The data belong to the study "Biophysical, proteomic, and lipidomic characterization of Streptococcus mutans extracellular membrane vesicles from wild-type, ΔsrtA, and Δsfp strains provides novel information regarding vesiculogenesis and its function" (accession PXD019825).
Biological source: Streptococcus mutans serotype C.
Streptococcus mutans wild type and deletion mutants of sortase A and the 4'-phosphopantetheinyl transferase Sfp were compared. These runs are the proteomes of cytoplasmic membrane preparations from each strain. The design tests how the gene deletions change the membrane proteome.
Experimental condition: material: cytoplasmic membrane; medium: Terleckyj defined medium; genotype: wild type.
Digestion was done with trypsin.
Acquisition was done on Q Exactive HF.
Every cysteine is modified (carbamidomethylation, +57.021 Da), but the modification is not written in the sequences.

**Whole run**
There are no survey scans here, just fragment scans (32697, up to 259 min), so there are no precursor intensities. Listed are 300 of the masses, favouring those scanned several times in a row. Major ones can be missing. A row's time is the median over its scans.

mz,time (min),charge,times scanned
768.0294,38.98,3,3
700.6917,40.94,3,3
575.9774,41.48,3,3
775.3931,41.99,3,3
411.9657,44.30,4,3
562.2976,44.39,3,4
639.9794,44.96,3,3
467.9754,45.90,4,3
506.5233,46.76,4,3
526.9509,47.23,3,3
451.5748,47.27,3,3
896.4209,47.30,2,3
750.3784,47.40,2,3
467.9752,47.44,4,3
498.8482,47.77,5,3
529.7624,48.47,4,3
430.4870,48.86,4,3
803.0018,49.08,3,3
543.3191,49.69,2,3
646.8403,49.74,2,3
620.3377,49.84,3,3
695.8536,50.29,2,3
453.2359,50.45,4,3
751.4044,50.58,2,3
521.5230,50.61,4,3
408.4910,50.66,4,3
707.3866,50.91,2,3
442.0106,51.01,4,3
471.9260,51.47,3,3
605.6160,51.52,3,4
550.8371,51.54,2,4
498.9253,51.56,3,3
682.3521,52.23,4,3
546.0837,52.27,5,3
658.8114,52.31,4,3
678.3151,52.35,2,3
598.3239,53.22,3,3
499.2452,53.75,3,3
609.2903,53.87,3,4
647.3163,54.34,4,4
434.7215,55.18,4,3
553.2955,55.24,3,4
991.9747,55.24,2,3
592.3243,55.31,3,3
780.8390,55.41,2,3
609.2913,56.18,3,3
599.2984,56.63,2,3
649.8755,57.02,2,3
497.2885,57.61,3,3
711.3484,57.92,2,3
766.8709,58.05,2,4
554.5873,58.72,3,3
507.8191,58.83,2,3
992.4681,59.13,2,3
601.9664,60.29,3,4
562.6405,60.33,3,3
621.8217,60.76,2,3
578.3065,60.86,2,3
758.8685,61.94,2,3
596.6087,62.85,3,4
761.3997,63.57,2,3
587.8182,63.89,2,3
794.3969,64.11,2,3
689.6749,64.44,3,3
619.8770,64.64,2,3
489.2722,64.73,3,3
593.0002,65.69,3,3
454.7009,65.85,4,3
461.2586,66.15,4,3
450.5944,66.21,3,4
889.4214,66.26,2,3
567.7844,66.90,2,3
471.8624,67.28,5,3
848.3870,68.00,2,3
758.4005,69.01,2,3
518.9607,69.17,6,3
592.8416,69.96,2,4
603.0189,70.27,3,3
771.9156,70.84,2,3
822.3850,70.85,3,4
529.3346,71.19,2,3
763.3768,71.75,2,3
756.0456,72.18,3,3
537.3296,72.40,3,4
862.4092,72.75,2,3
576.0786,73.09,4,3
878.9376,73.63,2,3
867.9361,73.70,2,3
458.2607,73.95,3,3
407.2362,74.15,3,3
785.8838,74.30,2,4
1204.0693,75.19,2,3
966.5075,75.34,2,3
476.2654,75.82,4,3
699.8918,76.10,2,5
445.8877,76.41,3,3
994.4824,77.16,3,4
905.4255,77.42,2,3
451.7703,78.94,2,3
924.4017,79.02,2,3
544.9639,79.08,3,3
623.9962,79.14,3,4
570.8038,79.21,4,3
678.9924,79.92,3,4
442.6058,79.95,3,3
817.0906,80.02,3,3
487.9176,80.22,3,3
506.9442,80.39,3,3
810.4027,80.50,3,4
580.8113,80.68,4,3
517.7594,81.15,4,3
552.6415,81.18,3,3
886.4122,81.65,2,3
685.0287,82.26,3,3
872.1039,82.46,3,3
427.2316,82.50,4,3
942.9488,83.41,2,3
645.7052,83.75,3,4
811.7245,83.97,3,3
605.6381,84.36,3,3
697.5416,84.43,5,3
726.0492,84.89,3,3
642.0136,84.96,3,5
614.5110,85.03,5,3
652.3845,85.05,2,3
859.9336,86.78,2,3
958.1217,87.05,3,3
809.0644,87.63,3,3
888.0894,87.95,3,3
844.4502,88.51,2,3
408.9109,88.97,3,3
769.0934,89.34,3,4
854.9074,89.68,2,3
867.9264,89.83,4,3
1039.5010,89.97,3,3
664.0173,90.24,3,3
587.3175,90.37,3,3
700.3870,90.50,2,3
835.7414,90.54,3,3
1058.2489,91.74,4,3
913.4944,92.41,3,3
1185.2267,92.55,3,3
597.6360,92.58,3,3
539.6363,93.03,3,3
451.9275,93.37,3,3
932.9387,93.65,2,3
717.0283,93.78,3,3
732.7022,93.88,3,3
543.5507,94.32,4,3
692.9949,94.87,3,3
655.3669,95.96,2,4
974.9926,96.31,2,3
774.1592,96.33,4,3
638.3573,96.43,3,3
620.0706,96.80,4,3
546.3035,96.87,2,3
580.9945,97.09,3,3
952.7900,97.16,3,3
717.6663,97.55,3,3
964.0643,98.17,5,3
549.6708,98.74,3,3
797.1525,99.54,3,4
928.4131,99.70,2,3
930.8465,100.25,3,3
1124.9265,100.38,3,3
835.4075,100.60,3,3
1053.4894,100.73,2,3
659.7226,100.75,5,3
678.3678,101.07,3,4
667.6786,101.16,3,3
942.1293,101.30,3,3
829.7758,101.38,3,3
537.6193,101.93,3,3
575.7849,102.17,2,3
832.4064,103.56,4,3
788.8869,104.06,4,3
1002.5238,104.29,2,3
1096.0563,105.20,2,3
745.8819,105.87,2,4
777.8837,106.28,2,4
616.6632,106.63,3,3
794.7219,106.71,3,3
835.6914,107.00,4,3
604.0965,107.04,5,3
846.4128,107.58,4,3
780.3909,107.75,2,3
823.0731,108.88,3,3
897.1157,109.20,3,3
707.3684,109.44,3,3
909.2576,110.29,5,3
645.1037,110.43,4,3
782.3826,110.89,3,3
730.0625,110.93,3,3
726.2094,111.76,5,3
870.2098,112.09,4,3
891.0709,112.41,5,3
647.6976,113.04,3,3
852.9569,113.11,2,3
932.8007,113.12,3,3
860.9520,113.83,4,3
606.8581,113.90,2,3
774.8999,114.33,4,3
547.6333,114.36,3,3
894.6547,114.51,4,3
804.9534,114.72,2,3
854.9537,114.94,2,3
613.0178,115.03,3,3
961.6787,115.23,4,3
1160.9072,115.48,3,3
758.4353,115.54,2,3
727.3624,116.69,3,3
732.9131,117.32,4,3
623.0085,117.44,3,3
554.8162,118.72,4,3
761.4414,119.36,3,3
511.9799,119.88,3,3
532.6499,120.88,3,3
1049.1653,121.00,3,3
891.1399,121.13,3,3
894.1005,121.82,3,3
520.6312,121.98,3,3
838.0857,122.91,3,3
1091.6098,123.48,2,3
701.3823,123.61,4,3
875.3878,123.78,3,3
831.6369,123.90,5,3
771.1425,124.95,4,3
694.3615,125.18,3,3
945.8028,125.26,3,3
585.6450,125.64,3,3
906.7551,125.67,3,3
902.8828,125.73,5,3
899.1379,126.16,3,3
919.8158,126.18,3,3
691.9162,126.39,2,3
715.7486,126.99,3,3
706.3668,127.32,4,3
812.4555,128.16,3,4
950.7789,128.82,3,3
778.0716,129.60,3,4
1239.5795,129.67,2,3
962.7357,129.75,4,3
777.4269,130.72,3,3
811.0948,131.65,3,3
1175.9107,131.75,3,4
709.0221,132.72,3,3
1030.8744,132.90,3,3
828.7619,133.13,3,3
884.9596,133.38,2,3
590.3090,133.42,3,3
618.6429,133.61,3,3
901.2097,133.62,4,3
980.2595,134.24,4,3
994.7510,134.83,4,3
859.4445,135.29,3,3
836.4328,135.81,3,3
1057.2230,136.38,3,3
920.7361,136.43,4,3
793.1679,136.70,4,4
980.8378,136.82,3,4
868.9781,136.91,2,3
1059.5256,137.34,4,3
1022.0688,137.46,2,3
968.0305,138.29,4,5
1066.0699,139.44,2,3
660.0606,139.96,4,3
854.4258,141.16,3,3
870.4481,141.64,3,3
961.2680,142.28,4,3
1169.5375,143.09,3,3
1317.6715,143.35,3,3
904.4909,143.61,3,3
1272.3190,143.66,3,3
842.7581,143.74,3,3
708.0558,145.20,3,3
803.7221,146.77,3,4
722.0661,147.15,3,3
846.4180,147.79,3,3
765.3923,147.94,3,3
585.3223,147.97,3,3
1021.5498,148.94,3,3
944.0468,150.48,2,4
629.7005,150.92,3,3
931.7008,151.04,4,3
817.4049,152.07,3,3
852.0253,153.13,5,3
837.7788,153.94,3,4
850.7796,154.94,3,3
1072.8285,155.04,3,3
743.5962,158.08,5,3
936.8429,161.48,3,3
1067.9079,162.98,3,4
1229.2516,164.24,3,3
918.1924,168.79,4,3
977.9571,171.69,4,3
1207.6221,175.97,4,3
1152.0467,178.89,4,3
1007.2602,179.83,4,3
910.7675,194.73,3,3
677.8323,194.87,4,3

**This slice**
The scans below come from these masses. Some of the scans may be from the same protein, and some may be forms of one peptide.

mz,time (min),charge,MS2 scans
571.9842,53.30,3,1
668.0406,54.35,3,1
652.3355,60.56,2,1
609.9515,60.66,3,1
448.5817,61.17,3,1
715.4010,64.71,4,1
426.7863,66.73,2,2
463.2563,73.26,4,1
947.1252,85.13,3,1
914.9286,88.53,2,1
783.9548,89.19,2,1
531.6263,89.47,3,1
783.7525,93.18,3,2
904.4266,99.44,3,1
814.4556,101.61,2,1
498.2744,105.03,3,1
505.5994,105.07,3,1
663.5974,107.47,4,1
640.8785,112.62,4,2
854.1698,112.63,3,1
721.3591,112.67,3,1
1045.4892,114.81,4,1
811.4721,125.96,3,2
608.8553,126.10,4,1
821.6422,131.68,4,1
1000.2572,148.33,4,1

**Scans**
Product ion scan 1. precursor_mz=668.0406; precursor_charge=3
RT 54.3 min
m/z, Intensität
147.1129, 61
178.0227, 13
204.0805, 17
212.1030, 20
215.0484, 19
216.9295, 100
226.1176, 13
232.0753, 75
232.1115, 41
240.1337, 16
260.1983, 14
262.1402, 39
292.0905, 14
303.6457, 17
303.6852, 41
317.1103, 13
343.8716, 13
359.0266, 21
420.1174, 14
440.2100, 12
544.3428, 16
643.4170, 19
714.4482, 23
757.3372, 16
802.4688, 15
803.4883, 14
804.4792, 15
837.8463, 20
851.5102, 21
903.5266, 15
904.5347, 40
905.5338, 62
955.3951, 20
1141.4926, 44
Leading candidate: NPDLVNKEAVAHAVGVGAIK
Match confidence: 0.90
Protein: Arginine--tRNA ligase (argS, Q8DRW2)
Fragment assignments:
147.1129,y1 +K
260.1983,y2 +I
544.3428,y6
643.4170,y7 +V
714.4482,y8 +A
851.5102,y9 +H
212.1030,b2 +NP
440.2100,b4 +DL
905.5338,y10-NH3

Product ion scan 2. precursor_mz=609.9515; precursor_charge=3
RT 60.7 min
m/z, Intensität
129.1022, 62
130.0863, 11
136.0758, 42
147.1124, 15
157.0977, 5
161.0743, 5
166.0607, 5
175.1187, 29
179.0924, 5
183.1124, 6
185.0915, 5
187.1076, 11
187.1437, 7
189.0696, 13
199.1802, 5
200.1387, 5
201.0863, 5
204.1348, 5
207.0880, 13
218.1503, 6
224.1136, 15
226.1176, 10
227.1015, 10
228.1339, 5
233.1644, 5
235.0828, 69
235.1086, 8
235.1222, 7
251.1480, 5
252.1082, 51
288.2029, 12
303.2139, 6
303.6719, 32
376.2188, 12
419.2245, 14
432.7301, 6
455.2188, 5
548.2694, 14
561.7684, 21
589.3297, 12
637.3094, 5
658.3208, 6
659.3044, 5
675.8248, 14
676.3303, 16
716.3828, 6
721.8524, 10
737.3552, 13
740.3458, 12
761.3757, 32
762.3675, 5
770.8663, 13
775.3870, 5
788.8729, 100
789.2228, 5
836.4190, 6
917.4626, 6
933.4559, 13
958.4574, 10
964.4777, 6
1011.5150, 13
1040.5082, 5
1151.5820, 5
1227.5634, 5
Leading candidate: NHPELDEEAREWFR
Match confidence: 0.99
Protein: Arginine--tRNA ligase (argS, Q8DRW2)
Fragment assignments:
175.1187,y1 +R
637.3094,y4 +EWF
432.7301,y6^2 +AR
561.7684,y8^2 +EE
675.8248,y10^2 +LD
740.3458,y11^2 +E
788.8729,y12^2 +P
252.1082,b2 +NH
235.0828,b2-NH3
224.1136,a2
676.3303,y10^2+i
Probable second peptide in the scan: VDKIVLNMGVGDAVSNAK/3 at m/z 610.66, with y1 147.1124, y2 218.1503, y4 419.2245, y6 589.3297, y8 761.3757, y10 917.4626

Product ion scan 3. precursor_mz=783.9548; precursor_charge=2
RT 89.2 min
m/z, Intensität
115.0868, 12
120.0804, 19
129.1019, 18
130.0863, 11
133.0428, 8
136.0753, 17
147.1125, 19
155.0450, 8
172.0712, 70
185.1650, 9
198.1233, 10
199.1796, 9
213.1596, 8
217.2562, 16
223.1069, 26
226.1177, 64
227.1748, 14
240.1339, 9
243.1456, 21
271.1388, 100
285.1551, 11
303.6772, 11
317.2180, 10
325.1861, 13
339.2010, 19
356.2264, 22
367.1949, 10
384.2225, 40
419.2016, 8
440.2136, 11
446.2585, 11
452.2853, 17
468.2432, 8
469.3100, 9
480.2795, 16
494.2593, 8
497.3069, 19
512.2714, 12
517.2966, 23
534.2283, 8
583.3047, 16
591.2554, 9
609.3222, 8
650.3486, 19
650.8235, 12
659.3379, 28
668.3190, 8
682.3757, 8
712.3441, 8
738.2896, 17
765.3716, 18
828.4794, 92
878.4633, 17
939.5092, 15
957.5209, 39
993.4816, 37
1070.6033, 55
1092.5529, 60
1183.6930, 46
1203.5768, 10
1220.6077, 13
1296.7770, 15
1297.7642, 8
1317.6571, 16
Leading candidate: GNVILLEPTIAEAVK
Match confidence: 0.90
Protein: Arginine--tRNA ligase (argS, Q8DRW2)
Fragment assignments:
147.1125,y1 +K
317.2180,y3 +AV
446.2585,y4 +E
517.2966,y5 +A
828.4794,y8 +PTI
957.5209,y9 +E
1070.6033,y10 +L
1183.6930,y11 +L
1296.7770,y12 +I
172.0712,b2 +GN
271.1388,b3 +V
384.2225,b4 +I
497.3069,b5 +L
129.1019,y1-H2O
130.0863,y1-NH3
939.5092,y9-H2O
155.0450,b2-NH3
367.1949,b4-NH3
480.2795,b5-NH3
243.1456,a3
356.2264,a4
469.3100,a5
185.1650,internal VI-CO
199.1796,internal IL-CO
213.1596,internal VI
227.1748,internal IL
512.2714,internal PTIAE
583.3047,internal PTIAEA

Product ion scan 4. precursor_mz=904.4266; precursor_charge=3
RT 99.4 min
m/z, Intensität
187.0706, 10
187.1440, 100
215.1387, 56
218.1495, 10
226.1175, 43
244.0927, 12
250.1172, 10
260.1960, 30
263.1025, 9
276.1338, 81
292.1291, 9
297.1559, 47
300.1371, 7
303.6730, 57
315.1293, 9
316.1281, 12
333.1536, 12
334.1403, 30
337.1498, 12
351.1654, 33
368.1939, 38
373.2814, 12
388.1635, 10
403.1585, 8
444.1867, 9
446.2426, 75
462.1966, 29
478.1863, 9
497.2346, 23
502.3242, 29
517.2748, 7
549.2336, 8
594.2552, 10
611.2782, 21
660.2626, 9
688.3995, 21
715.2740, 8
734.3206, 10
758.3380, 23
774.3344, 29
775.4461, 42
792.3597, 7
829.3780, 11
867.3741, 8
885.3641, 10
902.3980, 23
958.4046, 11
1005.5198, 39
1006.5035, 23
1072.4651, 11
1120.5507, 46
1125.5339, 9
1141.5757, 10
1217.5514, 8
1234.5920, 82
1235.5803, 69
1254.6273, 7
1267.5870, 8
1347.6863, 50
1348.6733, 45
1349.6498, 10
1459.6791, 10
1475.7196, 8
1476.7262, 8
Leading candidate: AN(+0.98)FQPQAAENYQLNDTESWEIIK via the M+1 peak
Match confidence: 0.85
Protein: a variant or close relative of Arginine--tRNA ligase (argS, Q8DRW2)
Fragment assignments:
260.1960,y2 +IK
373.2814,y3 +I
187.1440,y3^2
502.3242,y4 +E
688.3995,y5 +W
775.4461,y6 +S
1005.5198,y8 +TE
1120.5507,y9 +D
1234.5920,y10 +N
1347.6863,y11 +L
1475.7196,y12 +Q
187.0706,b2 +AN(+0.98)
334.1403,b3 +F
462.1966,b4 +Q
758.3380,b7 +PQA
829.3780,b8 +A
1072.4651,b10 +EN
1217.5514,y10-NH3
316.1281,b3-H2O
444.1867,b4-H2O
297.1559,internal PQA
315.1293,internal AEN
368.1939,internal PQAA
403.1585,internal ESW
497.2346,internal PQAAE
611.2782,internal PQAAEN
1476.7262,y12+i

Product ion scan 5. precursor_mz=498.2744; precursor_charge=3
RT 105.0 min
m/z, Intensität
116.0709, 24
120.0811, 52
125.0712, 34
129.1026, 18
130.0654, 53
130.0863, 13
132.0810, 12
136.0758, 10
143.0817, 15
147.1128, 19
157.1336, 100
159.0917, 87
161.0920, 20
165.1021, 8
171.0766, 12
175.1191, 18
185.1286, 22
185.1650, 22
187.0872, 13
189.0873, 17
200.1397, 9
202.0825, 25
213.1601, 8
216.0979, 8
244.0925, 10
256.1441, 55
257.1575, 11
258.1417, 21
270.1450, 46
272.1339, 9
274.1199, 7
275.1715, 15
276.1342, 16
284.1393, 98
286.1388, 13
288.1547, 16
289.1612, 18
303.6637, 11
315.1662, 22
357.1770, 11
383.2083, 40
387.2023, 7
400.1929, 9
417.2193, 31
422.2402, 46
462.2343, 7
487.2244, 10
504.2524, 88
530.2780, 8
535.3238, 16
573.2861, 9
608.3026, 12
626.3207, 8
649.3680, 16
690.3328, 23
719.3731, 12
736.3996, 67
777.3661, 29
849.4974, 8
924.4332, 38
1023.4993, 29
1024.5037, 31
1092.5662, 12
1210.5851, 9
Leading candidate: STVIGDALSNIFQK
Match confidence: 0.90
Protein: Arginine--tRNA ligase (argS, Q8DRW2)
Fragment assignments:
147.1128,y1 +K
275.1715,y2 +Q
422.2402,y3 +F
535.3238,y4 +I
649.3680,y5 +N
736.3996,y6 +S
1092.5662,y10
189.0873,b2 +ST
288.1547,b3 +V
573.2861,b6 +IGD
129.1026,y1-H2O
130.0863,y1-NH3
258.1417,y2-NH3
719.3731,y6-NH3
171.0766,b2-H2O
270.1450,b3-H2O
626.3207,b7-H2O
161.0920,a2
244.0925,internal GDA
286.1388,internal IGD
315.1662,internal LSN
357.1770,internal IGDA
462.2343,internal SNIF
120.0811,immonium F
Probable second peptide in the scan: AIPWVFSWSQNR/3 at m/z 497.59, with y1 175.1191, b2 185.1286, y2 289.1612, y3 417.2193, y4 504.2524, y5 690.3328, y6 777.3661, y7 924.4332, y8 1023.4993

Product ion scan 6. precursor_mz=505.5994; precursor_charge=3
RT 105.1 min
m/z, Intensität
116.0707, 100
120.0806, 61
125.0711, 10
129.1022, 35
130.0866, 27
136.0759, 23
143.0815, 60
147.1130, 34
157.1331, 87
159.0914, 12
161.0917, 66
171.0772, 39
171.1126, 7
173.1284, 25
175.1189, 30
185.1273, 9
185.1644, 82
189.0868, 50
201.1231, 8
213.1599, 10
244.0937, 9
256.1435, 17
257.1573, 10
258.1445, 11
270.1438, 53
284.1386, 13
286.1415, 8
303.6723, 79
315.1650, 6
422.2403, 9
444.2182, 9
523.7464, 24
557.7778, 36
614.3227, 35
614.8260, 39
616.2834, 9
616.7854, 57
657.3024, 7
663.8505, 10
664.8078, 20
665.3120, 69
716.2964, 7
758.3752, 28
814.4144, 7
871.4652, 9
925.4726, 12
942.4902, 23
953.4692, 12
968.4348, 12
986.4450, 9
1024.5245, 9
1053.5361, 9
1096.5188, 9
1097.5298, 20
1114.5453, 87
Leading candidate: none found

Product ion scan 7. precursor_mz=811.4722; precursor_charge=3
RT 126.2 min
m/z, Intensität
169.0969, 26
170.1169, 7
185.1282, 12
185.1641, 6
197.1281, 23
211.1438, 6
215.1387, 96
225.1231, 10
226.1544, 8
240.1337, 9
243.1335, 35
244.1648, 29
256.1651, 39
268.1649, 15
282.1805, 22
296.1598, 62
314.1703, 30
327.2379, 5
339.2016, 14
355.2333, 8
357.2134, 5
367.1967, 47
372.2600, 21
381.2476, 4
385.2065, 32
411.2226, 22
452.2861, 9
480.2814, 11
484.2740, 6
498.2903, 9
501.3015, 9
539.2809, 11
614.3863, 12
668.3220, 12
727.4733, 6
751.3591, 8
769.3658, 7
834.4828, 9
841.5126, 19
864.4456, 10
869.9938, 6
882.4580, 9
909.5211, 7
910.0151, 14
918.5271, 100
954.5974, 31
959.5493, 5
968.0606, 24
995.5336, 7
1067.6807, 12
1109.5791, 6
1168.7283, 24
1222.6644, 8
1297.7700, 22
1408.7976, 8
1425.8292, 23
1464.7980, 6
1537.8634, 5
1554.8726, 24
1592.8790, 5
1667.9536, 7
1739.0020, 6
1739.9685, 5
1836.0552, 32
Leading candidate: EIAAIVPALEQETILNLLEKPK
Match confidence: 0.99
Protein: Arginine--tRNA ligase (argS, Q8DRW2)
Fragment assignments:
244.1648,y2 +PK
372.2600,y3 +K
501.3015,y4 +E
614.3863,y5 +L
727.4733,y6 +L
841.5126,y7 +N
954.5974,y8 +L
1067.6807,y9 +I
1168.7283,y10 +T
1297.7700,y11 +E
1425.8292,y12 +Q
1554.8726,y13 +E
1667.9536,y14 +L
834.4828,y14^2
1739.0020,y15 +A
869.9938,y15^2
1836.0552,y16 +P
918.5271,y16^2
968.0606,y17^2 +V
243.1335,b2 +EI
314.1703,b3 +A
385.2065,b4 +A
498.2903,b5 +I
226.1544,y2-H2O
355.2333,y3-NH3
484.2740,y4-NH3
1408.7976,y12-NH3
909.5211,y16-H2O^2
910.0151,y16-NH3^2
959.5493,y17-NH3^2
225.1231,b2-H2O
296.1598,b3-H2O
367.1967,b4-H2O
480.2814,b5-H2O
215.1387,a2
357.2134,a4
169.0969,internal PA
185.1282,internal IA
197.1281,internal VP
256.1651,internal IAA
268.1649,internal VPA
282.1805,internal PAL
381.2476,internal AIVP
411.2226,internal PALE
539.2809,internal PALEQ
668.3220,internal PALEQE

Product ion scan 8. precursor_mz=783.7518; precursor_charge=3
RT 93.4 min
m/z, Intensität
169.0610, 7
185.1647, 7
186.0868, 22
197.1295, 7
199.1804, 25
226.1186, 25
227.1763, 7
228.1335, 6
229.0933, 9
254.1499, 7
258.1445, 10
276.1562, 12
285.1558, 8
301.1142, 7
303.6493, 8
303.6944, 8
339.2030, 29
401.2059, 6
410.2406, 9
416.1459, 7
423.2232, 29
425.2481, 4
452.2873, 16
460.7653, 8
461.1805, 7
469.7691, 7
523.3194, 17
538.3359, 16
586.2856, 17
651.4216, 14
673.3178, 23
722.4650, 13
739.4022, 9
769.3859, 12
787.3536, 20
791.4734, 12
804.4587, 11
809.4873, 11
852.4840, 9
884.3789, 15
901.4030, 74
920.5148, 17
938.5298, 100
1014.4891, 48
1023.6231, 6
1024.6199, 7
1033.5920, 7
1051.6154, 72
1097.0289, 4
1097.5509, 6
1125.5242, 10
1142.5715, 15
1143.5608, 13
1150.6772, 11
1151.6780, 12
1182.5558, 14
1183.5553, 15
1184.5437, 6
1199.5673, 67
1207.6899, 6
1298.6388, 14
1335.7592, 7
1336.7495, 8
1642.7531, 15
Leading candidate: KAPQIIASELVGQINNSYFEK
Match confidence: 0.99
Protein: Arginine--tRNA ligase (argS, Q8DRW2)
Fragment assignments:
276.1562,y2 +EK
423.2232,y3 +F
586.2856,y4 +Y
673.3178,y5 +S
787.3536,y6 +N
901.4030,y7 +N
1014.4891,y8 +I
1199.5673,y10 +GQ
1298.6388,y11 +V
425.2481,b4
538.3359,b5 +I
651.4216,b6 +I
809.4873,b8 +AS
938.5298,b9 +E
469.7691,b9^2
1051.6154,b10 +L
1150.6772,b11 +V
1207.6899,b12 +G
1335.7592,b13 +Q
258.1445,y2-H2O
884.3789,y7-NH3
1125.5242,y9-NH3
791.4734,b8-H2O
920.5148,b9-H2O
460.7653,b9-H2O^2
1033.5920,b10-H2O
1023.6231,a10
186.0868,internal GQ
199.1804,internal II-CO
226.1186,internal PQ
227.1763,internal II
228.1335,internal IN
229.0933,internal NN
285.1558,internal VGQ
339.2030,internal PQI
401.2059,internal IASE
410.2406,internal APQI
452.2873,internal PQII
523.3194,internal PQIIA
1024.6199,a10+i
1151.6780,b11+i

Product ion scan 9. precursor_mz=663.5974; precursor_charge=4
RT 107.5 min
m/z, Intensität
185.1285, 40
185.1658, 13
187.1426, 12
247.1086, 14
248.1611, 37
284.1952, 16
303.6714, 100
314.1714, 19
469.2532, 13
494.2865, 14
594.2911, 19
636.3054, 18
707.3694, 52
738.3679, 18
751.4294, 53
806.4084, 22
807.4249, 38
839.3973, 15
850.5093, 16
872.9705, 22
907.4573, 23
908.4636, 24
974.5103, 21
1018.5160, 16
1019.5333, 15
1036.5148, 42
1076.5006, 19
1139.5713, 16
Leading candidate: AVLAEMGYAWSKDIQHVSFGLVTK via the M+1 peak
Match confidence: 0.90
Protein: Arginine--tRNA ligase (argS, Q8DRW2)
Fragment assignments:
248.1611,y2 +TK
751.4294,y7
850.5093,y8 +V
494.2865,y9^2 +H
872.9705,y15^2
1018.5160,y18^2 +GYA
284.1952,b3 +AVL
1139.5713,y20-H2O^2
314.1714,internal LAE

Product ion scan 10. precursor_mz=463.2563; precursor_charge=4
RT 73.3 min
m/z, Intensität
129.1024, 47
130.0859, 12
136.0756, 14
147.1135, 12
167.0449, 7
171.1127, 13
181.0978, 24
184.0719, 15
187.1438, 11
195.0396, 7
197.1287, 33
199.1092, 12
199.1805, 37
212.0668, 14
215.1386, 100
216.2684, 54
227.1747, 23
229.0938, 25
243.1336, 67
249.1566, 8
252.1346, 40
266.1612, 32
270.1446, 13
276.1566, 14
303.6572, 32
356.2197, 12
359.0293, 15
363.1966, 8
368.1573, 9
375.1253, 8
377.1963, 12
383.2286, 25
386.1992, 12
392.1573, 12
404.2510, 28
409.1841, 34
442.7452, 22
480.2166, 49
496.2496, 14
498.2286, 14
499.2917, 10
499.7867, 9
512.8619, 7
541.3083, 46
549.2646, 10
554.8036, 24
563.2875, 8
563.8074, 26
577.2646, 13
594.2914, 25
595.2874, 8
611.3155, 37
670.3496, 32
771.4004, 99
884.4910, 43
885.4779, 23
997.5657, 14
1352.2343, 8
Leading candidate: NNPTALIELLTEHKEK
Match confidence: 0.99
Protein: Site-specific DNA-methyltransferase (adenine-specific) (dam, Q8DVI4)
Fragment assignments:
147.1135,y1 +K
276.1566,y2 +E
404.2510,y3 +K
541.3083,y4 +H
670.3496,y5 +E
771.4004,y6 +T
386.1992,y6^2
884.4910,y7 +L
442.7452,y7^2
997.5657,y8 +L
499.2917,y8^2
563.8074,y9^2 +E
229.0938,b2 +NN
498.2286,b5 +PTA
611.3155,b6 +L
129.1024,y1-H2O
130.0859,y1-NH3
377.1963,y6-H2O^2
554.8036,y9-H2O^2
212.0668,b2-NH3
409.1841,b4-H2O
480.2166,b5-H2O
594.2914,b6-NH3
171.1127,internal PT-CO
181.0978,internal PT-H2O
187.1438,internal LT-CO
197.1287,internal LT-H2O
199.1092,internal PT
199.1805,internal LI-CO
215.1386,internal LT
227.1747,internal LI
243.1336,internal IE
252.1346,internal PTA-H2O
266.1612,internal HK
270.1446,internal PTA
356.2197,internal LIE
368.1573,internal TEH
383.2286,internal PTAL
496.2496,internal TEHK

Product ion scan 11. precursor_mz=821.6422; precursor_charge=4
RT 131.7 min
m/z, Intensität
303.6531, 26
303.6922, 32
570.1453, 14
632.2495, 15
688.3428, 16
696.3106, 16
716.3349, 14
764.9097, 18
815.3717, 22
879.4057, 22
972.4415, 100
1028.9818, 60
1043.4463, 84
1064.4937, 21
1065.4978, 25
Leading candidate: KLENNDEEALALWQWFRDESLMEFNR
Match confidence: 0.90
Protein: Arginine--tRNA ligase (argS, Q8DRW2)
Fragment assignments:
696.3106,y5
815.3717,y12^2
879.4057,y13^2 +Q
1028.9818,y15^2 +LW
1064.4937,y16^2 +A
972.4415,b8
1043.4463,b9 +A

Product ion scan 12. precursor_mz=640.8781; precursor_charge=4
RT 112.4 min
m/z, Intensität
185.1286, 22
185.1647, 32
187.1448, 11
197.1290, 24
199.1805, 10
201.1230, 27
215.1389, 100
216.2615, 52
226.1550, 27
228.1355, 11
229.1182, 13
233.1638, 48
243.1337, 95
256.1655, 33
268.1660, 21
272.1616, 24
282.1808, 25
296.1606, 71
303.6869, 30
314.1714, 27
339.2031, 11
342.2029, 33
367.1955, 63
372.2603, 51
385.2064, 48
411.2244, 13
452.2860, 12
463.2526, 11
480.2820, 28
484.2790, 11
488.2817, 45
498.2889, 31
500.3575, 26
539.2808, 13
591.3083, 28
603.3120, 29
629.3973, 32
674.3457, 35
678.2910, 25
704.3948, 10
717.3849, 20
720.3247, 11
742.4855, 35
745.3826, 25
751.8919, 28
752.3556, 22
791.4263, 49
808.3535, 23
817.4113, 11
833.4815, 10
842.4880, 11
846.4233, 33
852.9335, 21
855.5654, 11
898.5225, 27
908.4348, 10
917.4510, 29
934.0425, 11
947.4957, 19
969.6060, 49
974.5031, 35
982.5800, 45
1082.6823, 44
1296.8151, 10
Compared with scan 7, this peptide measures about 128.09 Da heavier. The peaks in common include scan 7's b2, b3, b4 and b5. Shifted by that mass: scan 7's y2 to 372.2603 (y3 here), y3 to 500.3575 (y4 here), y4 to 629.3973 (y5 here), y5 to 742.4855 (y6 here), y6 to 855.5654 (y7 here).
Leading candidate: EIAAIVPALEQETILNLLEKPKK
Match confidence: 0.99
Protein: Arginine--tRNA ligase (argS, Q8DRW2)
Fragment assignments:
372.2603,y3 +PKK
500.3575,y4 +K
629.3973,y5 +E
742.4855,y6 +L
855.5654,y7 +L
969.6060,y8 +N
1082.6823,y9 +L
1296.8151,y11 +TI
898.5225,y15^2
934.0425,y16^2 +A
982.5800,y17^2 +P
243.1337,b2 +EI
314.1714,b3 +A
385.2064,b4 +A
498.2889,b5 +I
833.4815,y14-NH3^2
296.1606,b3-H2O
367.1955,b4-H2O
480.2820,b5-H2O
215.1389,a2
185.1286,internal IA
197.1290,internal VP
226.1550,internal KP
228.1355,internal LN
256.1655,internal IAA
268.1660,internal VPA
282.1808,internal PAL
411.2244,internal PALE
539.2808,internal PALEQ

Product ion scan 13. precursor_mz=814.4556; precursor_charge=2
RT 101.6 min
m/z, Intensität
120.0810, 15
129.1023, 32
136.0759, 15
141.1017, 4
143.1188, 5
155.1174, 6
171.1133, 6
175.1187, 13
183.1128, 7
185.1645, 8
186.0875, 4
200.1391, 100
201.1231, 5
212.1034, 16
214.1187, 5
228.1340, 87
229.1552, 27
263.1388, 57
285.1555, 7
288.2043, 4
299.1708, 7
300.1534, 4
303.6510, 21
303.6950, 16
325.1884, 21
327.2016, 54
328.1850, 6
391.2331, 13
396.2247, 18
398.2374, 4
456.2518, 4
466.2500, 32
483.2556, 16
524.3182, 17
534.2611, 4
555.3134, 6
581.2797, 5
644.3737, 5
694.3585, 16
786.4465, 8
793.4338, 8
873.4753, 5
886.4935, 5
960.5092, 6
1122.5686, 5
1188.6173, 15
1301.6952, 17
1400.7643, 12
Leading candidate: NIVIDLSSPNIAKPF
Match confidence: 0.99
Protein: Arginine--tRNA ligase (argS, Q8DRW2)
Fragment assignments:
263.1388,y2 +PF
391.2331,y3 +K
786.4465,y7
873.4753,y8 +S
960.5092,y9 +S
1188.6173,y11 +DL
1301.6952,y12 +I
1400.7643,y13 +V
228.1340,b2 +NI
327.2016,b3 +V
555.3134,b5 +ID
200.1391,a2
183.1128,internal LS-H2O
201.1231,internal LS
212.1034,internal PN
299.1708,internal NIA
328.1850,internal VID
396.2247,internal PNIA
524.3182,internal PNIAK
120.0810,immonium F

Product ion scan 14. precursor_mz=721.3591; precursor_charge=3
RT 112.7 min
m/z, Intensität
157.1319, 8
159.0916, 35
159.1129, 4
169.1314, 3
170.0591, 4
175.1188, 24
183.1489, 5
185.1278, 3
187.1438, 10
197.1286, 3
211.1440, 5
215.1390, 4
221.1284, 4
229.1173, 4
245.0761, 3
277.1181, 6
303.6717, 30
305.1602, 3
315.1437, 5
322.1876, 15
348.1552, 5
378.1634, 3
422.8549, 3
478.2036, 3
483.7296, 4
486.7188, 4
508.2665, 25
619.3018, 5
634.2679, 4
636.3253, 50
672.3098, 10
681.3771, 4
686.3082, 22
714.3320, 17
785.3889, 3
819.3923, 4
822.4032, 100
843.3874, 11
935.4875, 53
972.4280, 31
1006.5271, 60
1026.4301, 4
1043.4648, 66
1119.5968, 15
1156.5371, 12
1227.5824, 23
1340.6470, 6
Leading candidate: KLENNDEEALALWQWFR
Match confidence: 0.99
Protein: Arginine--tRNA ligase (argS, Q8DRW2)
Fragment assignments:
175.1188,y1 +R
322.1876,y2 +F
508.2665,y3 +W
636.3253,y4 +Q
822.4032,y5 +W
935.4875,y6 +L
1006.5271,y7 +A
1119.5968,y8 +L
843.3874,b7
972.4280,b8 +E
486.7188,b8^2
1043.4648,b9 +A
1156.5371,b10 +L
1227.5824,b11 +A
305.1602,y2-NH3
619.3018,y4-NH3
478.2036,b8-NH3^2
1026.4301,b9-NH3
819.3923,b14-NH3^2
157.1319,internal AL-CO
185.1278,internal AL
245.0761,internal DE
315.1437,internal WQ
159.0916,immonium W

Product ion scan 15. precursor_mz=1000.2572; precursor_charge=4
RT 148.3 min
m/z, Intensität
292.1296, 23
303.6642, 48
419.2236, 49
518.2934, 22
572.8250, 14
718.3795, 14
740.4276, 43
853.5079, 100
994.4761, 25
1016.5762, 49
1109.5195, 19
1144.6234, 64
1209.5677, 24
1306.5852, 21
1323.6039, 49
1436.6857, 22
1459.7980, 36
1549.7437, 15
Leading candidate: IIDRELIYQISDYLNENDIQILNTNFEEAVSNAK
Match confidence: 0.90
Protein: Site-specific DNA-methyltransferase (adenine-specific) (dam, Q8DVI4)
Fragment assignments:
419.2236,y4
518.2934,y5 +V
718.3795,y7 +EA
994.4761,y9 +FE
1209.5677,y11 +TN
1323.6039,y12 +N
1436.6857,y13 +L
740.4276,b6
853.5079,b7 +I
1016.5762,b8 +Y
1144.6234,b9 +Q
572.8250,b9^2
1459.7980,b12 +ISD
1306.5852,y12-NH3
292.1296,internal YQ

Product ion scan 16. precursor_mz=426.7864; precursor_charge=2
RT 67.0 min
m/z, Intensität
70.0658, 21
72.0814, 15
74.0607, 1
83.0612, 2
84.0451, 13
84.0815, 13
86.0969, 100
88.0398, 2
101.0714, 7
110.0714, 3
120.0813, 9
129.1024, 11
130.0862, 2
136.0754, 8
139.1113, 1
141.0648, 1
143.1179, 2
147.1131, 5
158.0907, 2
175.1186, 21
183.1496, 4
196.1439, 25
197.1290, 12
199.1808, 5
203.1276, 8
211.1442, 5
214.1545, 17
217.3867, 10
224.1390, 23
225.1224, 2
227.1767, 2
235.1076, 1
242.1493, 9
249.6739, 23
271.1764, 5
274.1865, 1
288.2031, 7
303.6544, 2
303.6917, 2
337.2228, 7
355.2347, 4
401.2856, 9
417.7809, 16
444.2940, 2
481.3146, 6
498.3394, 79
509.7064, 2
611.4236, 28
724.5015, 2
Leading candidate: QLLPILR
Match confidence: 0.99
Protein: Site-specific DNA-methyltransferase (adenine-specific) (dam, Q8DVI4)
Fragment assignments:
175.1186,y1 +R
288.2031,y2 +L
401.2856,y3 +I
498.3394,y4 +P
249.6739,y4^2
611.4236,y5 +L
724.5015,y6 +L
242.1493,b2 +QL
355.2347,b3 +L
158.0907,y1-NH3
271.1764,y2-NH3
481.3146,y4-NH3
224.1390,b2-H2O
225.1224,b2-NH3
337.2228,b3-H2O
101.0714,a1
214.1545,a2
417.7809,precursor-H2O^2
183.1496,internal LP-CO
199.1808,internal LL-CO
211.1442,internal LP
227.1767,internal LL
70.0658,immonium P
84.0451,immonium Q-NH3
86.0969,immonium L/I

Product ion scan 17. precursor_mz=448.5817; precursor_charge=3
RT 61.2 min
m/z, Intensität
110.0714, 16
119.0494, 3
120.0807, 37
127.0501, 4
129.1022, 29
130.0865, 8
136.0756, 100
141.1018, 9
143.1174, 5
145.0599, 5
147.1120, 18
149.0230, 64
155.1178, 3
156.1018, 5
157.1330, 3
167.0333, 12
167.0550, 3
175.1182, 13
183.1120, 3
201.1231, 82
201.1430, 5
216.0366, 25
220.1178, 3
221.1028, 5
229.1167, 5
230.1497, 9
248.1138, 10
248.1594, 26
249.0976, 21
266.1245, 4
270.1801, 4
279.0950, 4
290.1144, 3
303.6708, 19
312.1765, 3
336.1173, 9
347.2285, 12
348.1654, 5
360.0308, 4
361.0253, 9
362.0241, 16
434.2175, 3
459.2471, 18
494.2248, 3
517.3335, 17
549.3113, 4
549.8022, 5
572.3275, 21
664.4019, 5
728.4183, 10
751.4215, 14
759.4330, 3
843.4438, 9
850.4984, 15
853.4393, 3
Leading candidate: DIQHVSFGLVTK
Match confidence: 0.99
Protein: Arginine--tRNA ligase (argS, Q8DRW2)
Fragment assignments:
147.1120,y1 +K
248.1594,y2 +T
347.2285,y3 +V
517.3335,y5 +GL
664.4019,y6 +F
751.4215,y7 +S
850.4984,y8 +V
229.1167,b2 +DI
129.1022,y1-H2O
130.0865,y1-NH3
230.1497,y2-H2O
549.3113,y10-H2O^2
549.8022,y10-NH3^2
201.1231,a2
270.1801,internal GLV
110.0714,immonium H
120.0807,immonium F

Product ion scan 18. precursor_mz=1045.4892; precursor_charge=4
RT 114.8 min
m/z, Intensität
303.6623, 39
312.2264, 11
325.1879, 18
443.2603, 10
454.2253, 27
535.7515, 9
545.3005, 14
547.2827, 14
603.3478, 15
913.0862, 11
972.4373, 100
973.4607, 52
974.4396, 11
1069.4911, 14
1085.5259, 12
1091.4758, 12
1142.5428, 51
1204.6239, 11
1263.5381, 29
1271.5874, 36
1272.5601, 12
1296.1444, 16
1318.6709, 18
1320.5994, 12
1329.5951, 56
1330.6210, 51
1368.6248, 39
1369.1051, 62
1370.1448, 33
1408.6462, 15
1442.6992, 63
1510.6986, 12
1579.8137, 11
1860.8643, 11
Leading candidate: KGDFVYFDPPYIPLNETSSFTSYTHEGFTYEEQLR via the M+1 peak
Match confidence: 0.85
Other possibilities: KGDFVYFDPPYIPLN(+0.98)ETSSFTSYTHEGFTYEEQLR (0.05)
Deamidation and a 13C precursor both add about 1 Da.
Protein: Site-specific DNA-methyltransferase (adenine-specific) (dam, Q8DVI4)
Fragment assignments (first sequence):
545.3005,y4
1085.5259,y8
1142.5428,y9 +G
1271.5874,y10 +E
1408.6462,y11 +H
1860.8643,y15
1091.4758,y18^2 +SSF
1263.5381,y21^2 +NET
1368.6248,y23^2 +PL
547.2827,b5
972.4373,b8 +YFD
1069.4911,b9 +P
1329.5951,b11 +PY
1442.6992,b12 +I
325.1879,internal PLN
454.2253,internal PLNE

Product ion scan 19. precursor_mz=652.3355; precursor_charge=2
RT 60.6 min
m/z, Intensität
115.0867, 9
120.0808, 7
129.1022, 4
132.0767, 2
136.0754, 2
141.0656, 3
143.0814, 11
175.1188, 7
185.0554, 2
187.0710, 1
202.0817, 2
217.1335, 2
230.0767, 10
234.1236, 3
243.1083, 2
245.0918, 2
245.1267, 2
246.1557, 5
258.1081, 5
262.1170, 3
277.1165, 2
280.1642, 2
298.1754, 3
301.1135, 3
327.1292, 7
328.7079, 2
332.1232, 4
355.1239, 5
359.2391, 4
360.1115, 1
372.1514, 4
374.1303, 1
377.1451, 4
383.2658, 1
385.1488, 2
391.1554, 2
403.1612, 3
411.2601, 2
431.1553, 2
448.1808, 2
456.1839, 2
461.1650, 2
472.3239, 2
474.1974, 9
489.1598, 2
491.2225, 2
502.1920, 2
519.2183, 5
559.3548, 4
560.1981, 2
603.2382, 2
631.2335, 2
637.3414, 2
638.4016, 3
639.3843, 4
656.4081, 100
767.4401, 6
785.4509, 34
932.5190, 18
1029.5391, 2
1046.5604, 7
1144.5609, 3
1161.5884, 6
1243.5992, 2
Leading candidate: AADNFEPSLIAR
Match confidence: 0.99
Protein: Arginine--tRNA ligase (argS, Q8DRW2)
Fragment assignments:
175.1188,y1 +R
246.1557,y2 +A
359.2391,y3 +I
472.3239,y4 +L
559.3548,y5 +S
656.4081,y6 +P
328.7079,y6^2
785.4509,y7 +E
932.5190,y8 +F
1046.5604,y9 +N
1161.5884,y10 +D
143.0814,b2 +AA
258.1081,b3 +D
372.1514,b4 +N
519.2183,b5 +F
638.4016,y6-H2O
639.3843,y6-NH3
767.4401,y7-H2O
1029.5391,y9-NH3
1144.5609,y10-NH3
355.1239,b4-NH3
502.1920,b5-NH3
631.2335,b6-NH3
115.0867,a2
491.2225,a5
187.0710,internal AD
202.0817,internal DN-CO
230.0767,internal DN
234.1236,internal NF-CO
262.1170,internal NF
277.1165,internal FE
280.1642,internal PSL-H2O
298.1754,internal PSL
301.1135,internal ADN
377.1451,internal DNF
411.2601,internal PSLI
448.1808,internal ADNF
120.0808,immonium F

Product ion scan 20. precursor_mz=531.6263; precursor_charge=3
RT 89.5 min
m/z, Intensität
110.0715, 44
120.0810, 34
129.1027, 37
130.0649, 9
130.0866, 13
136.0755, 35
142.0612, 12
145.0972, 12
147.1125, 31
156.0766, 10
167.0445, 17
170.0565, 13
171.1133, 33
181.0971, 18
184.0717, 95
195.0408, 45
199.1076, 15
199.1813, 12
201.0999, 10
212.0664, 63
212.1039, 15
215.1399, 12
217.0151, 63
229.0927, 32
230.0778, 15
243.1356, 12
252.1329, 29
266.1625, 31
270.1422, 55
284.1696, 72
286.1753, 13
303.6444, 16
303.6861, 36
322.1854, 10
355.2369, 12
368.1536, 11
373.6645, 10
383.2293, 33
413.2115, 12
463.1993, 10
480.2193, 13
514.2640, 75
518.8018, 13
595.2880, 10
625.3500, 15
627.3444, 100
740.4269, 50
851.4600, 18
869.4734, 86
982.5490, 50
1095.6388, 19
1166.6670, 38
Against scan 10, this peptide measures about 257.14 Da lighter. Recurring here: scan 10's b2 and y1. Shifted by that mass: that scan's y4 to 284.1696 (y2 here), y5 to 413.2115 (y3 here), y6 to 514.2640 (y4 here), y7 to 627.3444 (y5 here), y8 to 740.4269 (y6 here).
Leading candidate: NNPTALIELLTEHK
Match confidence: 0.99
Protein: Site-specific DNA-methyltransferase (adenine-specific) (dam, Q8DVI4)
Fragment assignments:
147.1125,y1 +K
284.1696,y2 +H
413.2115,y3 +E
514.2640,y4 +T
627.3444,y5 +L
740.4269,y6 +L
869.4734,y7 +E
982.5490,y8 +I
1095.6388,y9 +L
1166.6670,y10 +A
229.0927,b2 +NN
129.1027,y1-H2O
130.0866,y1-NH3
266.1625,y2-H2O
851.4600,y7-H2O
625.3500,y11-H2O^2
212.0664,b2-NH3
480.2193,b5-H2O
201.0999,a2
171.1133,internal PT-CO
181.0971,internal PT-H2O
199.1076,internal PT
212.1039,internal NP
215.1399,internal LT
243.1356,internal IE
252.1329,internal PTA-H2O
270.1422,internal PTA
286.1753,internal TAL
368.1536,internal TEH
383.2293,internal PTAL
110.0715,immonium H

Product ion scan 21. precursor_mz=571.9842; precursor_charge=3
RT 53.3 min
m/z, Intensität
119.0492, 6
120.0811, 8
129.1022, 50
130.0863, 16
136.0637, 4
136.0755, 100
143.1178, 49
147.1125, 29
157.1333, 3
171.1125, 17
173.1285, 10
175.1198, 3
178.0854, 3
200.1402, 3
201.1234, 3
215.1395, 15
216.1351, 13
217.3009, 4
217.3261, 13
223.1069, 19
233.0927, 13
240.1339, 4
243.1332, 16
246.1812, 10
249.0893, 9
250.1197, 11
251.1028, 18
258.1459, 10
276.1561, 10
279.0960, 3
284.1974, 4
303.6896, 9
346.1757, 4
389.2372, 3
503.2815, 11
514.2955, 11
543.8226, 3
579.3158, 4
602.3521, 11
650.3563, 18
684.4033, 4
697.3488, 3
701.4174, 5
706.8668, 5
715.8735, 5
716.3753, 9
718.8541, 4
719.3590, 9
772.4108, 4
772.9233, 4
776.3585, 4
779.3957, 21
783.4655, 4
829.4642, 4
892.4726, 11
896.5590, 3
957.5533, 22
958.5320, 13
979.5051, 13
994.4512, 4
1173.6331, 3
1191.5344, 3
Leading candidate: GLLEESKGAQVVNLEK
Match confidence: 0.99
Protein: Arginine--tRNA ligase (argS, Q8DRW2)
Fragment assignments:
147.1125,y1 +K
276.1561,y2 +E
389.2372,y3 +L
503.2815,y4 +N
602.3521,y5 +V
701.4174,y6 +V
829.4642,y7 +Q
957.5533,y9 +GA
715.8735,y13^2
772.4108,y14^2 +L
171.1125,b2 +GL
284.1974,b3 +L
129.1022,y1-H2O
130.0863,y1-NH3
258.1459,y2-H2O
684.4033,y6-NH3
706.8668,y13-H2O^2
143.1178,a2

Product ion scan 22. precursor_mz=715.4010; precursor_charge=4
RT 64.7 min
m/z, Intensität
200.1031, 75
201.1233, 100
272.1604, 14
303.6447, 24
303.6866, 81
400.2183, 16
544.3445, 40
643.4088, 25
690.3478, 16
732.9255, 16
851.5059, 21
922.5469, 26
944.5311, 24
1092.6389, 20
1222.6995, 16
Relative to scan 1, the neutral mass is about 856.47 Da heavier. The peaks in common include scan 1's y6, y7 and y9.
Leading candidate: SLAQIDTKNPDLVNKEAVAHAVGVGAIK
Match confidence: 0.90
Protein: Arginine--tRNA ligase (argS, Q8DRW2)
Fragment assignments:
544.3445,y6
643.4088,y7 +V
851.5059,y9 +HA
922.5469,y10 +A
1092.6389,y12 +AV
944.5311,y19^2
201.1233,b2 +SL
272.1604,b3 +A
400.2183,b4 +Q
200.1031,internal AQ

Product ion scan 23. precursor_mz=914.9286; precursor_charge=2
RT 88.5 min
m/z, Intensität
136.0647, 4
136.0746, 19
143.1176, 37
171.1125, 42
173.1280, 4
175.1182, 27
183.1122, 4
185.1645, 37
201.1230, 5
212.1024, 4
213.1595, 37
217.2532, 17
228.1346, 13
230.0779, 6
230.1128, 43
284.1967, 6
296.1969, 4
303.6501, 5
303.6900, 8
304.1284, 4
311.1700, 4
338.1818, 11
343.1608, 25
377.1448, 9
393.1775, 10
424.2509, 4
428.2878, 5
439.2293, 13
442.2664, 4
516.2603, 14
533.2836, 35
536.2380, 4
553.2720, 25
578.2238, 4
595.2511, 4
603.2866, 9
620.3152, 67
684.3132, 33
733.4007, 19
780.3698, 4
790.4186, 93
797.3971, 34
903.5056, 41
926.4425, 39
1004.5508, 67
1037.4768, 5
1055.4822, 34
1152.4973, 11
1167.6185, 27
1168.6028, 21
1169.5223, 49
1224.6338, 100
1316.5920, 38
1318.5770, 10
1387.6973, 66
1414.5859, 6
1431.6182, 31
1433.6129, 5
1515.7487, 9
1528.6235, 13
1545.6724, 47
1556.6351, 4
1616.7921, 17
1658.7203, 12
Leading candidate: AVINDFNEELMNTYR
Match confidence: 0.99
Protein: Site-specific DNA-methyltransferase (adenine-specific) (dam, Q8DVI4)
Fragment assignments:
175.1182,y1 +R
338.1818,y2 +Y
439.2293,y3 +T
553.2720,y4 +N
684.3132,y5 +M
797.3971,y6 +L
926.4425,y7 +E
1055.4822,y8 +E
1169.5223,y9 +N
1316.5920,y10 +F
1431.6182,y11 +D
1545.6724,y12 +N
171.1125,b2 +AV
284.1967,b3 +I
780.3698,y6-NH3
1037.4768,y8-H2O
1152.4973,y9-NH3
1414.5859,y11-NH3
1528.6235,y12-NH3
143.1176,a2
343.1608,internal IND
377.1448,internal NDF
136.0746,immonium Y

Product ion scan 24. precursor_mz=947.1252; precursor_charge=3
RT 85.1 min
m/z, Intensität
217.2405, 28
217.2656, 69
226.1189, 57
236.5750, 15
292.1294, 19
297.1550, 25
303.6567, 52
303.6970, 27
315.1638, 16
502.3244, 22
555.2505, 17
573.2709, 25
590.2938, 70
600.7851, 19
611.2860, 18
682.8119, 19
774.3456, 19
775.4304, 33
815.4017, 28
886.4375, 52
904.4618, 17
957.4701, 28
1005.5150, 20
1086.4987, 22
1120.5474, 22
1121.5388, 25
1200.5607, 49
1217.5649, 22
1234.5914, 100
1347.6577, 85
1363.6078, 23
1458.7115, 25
Leading candidate: KAN(+0.98)FQPQAAENYQLNDTESWEIIK via the M+1 peak
Match confidence: 0.80
Other possibilities: KANFQ(+0.98)PQAAENYQLNDTESWEIIK via the M+1 peak (0.05)
Protein: a variant or close relative of Arginine--tRNA ligase (argS, Q8DRW2)
Fragment assignments (first sequence):
502.3244,y4
775.4304,y6 +SW
904.4618,y7 +E
1005.5150,y8 +T
1120.5474,y9 +D
1234.5914,y10 +N
1347.6577,y11 +L
315.1638,b3 +KAN(+0.98)
590.2938,b5 +FQ
815.4017,b7 +PQ
886.4375,b8 +A
957.4701,b9 +A
1200.5607,b11 +EN
600.7851,b11^2
1363.6078,b12 +Y
1217.5649,y10-NH3
1458.7115,y12-NH3
297.1550,b3-H2O
573.2709,b5-NH3
226.1189,internal QP
292.1294,internal YQ

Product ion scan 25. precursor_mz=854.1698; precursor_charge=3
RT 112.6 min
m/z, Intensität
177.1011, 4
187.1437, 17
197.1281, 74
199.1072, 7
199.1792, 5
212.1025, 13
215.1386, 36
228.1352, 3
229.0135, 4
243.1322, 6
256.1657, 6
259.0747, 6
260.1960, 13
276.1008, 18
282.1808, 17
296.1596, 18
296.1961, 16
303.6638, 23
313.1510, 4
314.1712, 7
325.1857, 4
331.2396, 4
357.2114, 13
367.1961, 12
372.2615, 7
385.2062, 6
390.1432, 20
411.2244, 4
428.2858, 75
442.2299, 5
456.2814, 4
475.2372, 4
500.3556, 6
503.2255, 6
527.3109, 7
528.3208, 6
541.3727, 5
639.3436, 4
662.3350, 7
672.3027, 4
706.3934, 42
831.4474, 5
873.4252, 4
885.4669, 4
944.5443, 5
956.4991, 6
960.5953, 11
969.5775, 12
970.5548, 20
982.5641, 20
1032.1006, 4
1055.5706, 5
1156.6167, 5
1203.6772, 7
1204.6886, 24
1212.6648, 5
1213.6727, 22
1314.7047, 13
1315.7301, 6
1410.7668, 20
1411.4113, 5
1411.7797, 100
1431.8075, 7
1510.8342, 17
Same neutral mass as scan 12, at another charge and at about the same time. Recurring here: scan 12's b2, b3, b4, y3, y4 and y17^2.
Leading candidate: EIAAIVPALEQETILNLLEKPKK
Match confidence: 0.90
Protein: Arginine--tRNA ligase (argS, Q8DRW2)
Fragment assignments:
372.2615,y3 +PKK
500.3556,y4 +K
428.2858,y7^2 +LLE
982.5641,y17^2
1032.1006,y18^2 +V
243.1322,b2 +EI
314.1712,b3 +A
385.2062,b4 +A
296.1596,b3-H2O
367.1961,b4-H2O
215.1386,a2
357.2114,a4
256.1657,internal IAA
282.1808,internal PAL
411.2244,internal PALE
442.2299,internal ALEQ

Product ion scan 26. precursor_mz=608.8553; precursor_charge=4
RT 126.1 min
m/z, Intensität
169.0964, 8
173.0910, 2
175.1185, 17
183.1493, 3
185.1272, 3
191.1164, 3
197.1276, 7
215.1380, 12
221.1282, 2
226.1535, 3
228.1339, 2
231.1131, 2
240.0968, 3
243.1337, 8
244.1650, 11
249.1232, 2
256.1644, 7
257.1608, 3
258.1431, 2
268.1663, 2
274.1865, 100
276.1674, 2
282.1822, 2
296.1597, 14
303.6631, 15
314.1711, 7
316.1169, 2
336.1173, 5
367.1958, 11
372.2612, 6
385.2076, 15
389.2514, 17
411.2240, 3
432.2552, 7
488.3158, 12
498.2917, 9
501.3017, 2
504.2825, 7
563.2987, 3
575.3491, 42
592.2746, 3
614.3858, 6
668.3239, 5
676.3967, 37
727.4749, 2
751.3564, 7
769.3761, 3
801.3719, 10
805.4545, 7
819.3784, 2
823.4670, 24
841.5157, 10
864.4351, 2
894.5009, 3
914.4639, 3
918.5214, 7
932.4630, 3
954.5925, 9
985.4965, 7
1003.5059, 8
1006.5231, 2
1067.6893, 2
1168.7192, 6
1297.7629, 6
Same neutral mass as scan 7, in a different charge state and at about the same time. The peaks in common include that scan's y5, y6, y7, y8, y9, y10, y11 and y16^2.
Leading candidate: EIAAIVPALEQETILNLLEKPK
Match confidence: 0.99
Protein: Arginine--tRNA ligase (argS, Q8DRW2)
Fragment assignments:
244.1650,y2 +PK
372.2612,y3 +K
501.3017,y4 +E
614.3858,y5 +L
727.4749,y6 +L
841.5157,y7 +N
954.5925,y8 +L
1067.6893,y9 +I
1168.7192,y10 +T
1297.7629,y11 +E
918.5214,y16^2
243.1337,b2 +EI
314.1711,b3 +A
385.2076,b4 +A
498.2917,b5 +I
226.1535,y2-H2O
296.1597,b3-H2O
367.1958,b4-H2O
676.3967,b7-H2O
215.1380,a2
256.1644,internal IAA
268.1663,internal VPA
282.1822,internal PAL
411.2240,internal PALE
668.3239,internal PALEQE
Probable second peptide in the scan: EADIKFDLAFTSVLTR/3 at m/z 609.33, with y1 175.1185, y2 276.1674, y3 389.2514, y4 488.3158, y5 575.3491, y7 823.4670, y8 894.5009, b9 1003.5059

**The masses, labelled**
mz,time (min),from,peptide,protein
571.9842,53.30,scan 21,GLLEESKGAQVVNLEK,argS
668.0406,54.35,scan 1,NPDLVNKEAVAHAVGVGAIK,argS
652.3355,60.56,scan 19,AADNFEPSLIAR,argS
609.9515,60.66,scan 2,NHPELDEEAREWFR,argS
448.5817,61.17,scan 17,DIQHVSFGLVTK,argS
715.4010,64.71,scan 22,SLAQIDTKNPDLVNKEAVAHAVGVGAIK,argS
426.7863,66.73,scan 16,QLLPILR,dam
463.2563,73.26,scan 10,NNPTALIELLTEHKEK,dam
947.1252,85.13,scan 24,KAN(+0.98)FQPQAAENYQLNDTESWEIIK via the M+1 peak (uncertain),a variant or close relative of argS
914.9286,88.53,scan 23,AVINDFNEELMNTYR,dam
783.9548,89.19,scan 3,GNVILLEPTIAEAVK,argS
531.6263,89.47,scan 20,NNPTALIELLTEHK,dam
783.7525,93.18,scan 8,KAPQIIASELVGQINNSYFEK,argS
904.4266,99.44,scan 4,AN(+0.98)FQPQAAENYQLNDTESWEIIK via the M+1 peak,a variant or close relative of argS
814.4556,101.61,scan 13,NIVIDLSSPNIAKPF,argS
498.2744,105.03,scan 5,STVIGDALSNIFQK,argS
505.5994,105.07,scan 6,unknown,-
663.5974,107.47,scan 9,AVLAEMGYAWSKDIQHVSFGLVTK via the M+1 peak,argS
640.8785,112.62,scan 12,EIAAIVPALEQETILNLLEKPKK,argS
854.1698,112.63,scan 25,EIAAIVPALEQETILNLLEKPKK,argS
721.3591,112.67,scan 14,KLENNDEEALALWQWFR,argS
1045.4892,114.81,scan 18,KGDFVYFDPPYIPLNETSSFTSYTHEGFTYEEQLR via the M+1 peak,dam
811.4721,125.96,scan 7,EIAAIVPALEQETILNLLEKPK,argS
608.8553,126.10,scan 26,EIAAIVPALEQETILNLLEKPK,argS
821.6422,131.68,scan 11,KLENNDEEALALWQWFRDESLMEFNR,argS
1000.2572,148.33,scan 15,IIDRELIYQISDYLNENDIQILNTNFEEAVSNAK,dam

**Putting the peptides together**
- Scans 1, 2, 3, 4, 5, 7, 8, 9, 11, 12, 13, 14, 17, 19, 21, 22, 24, 25 and 26: 17 peptides of Arginine--tRNA ligase (argS, Q8DRW2) or of its close relatives.
- Scans 10, 15, 16, 18, 20 and 23: 6 peptides of Site-specific DNA-methyltransferase (adenine-specific) (dam, Q8DVI4). These scans cover residues 24-30, 59-73, 77-92 and 154-222 of its 285 residues.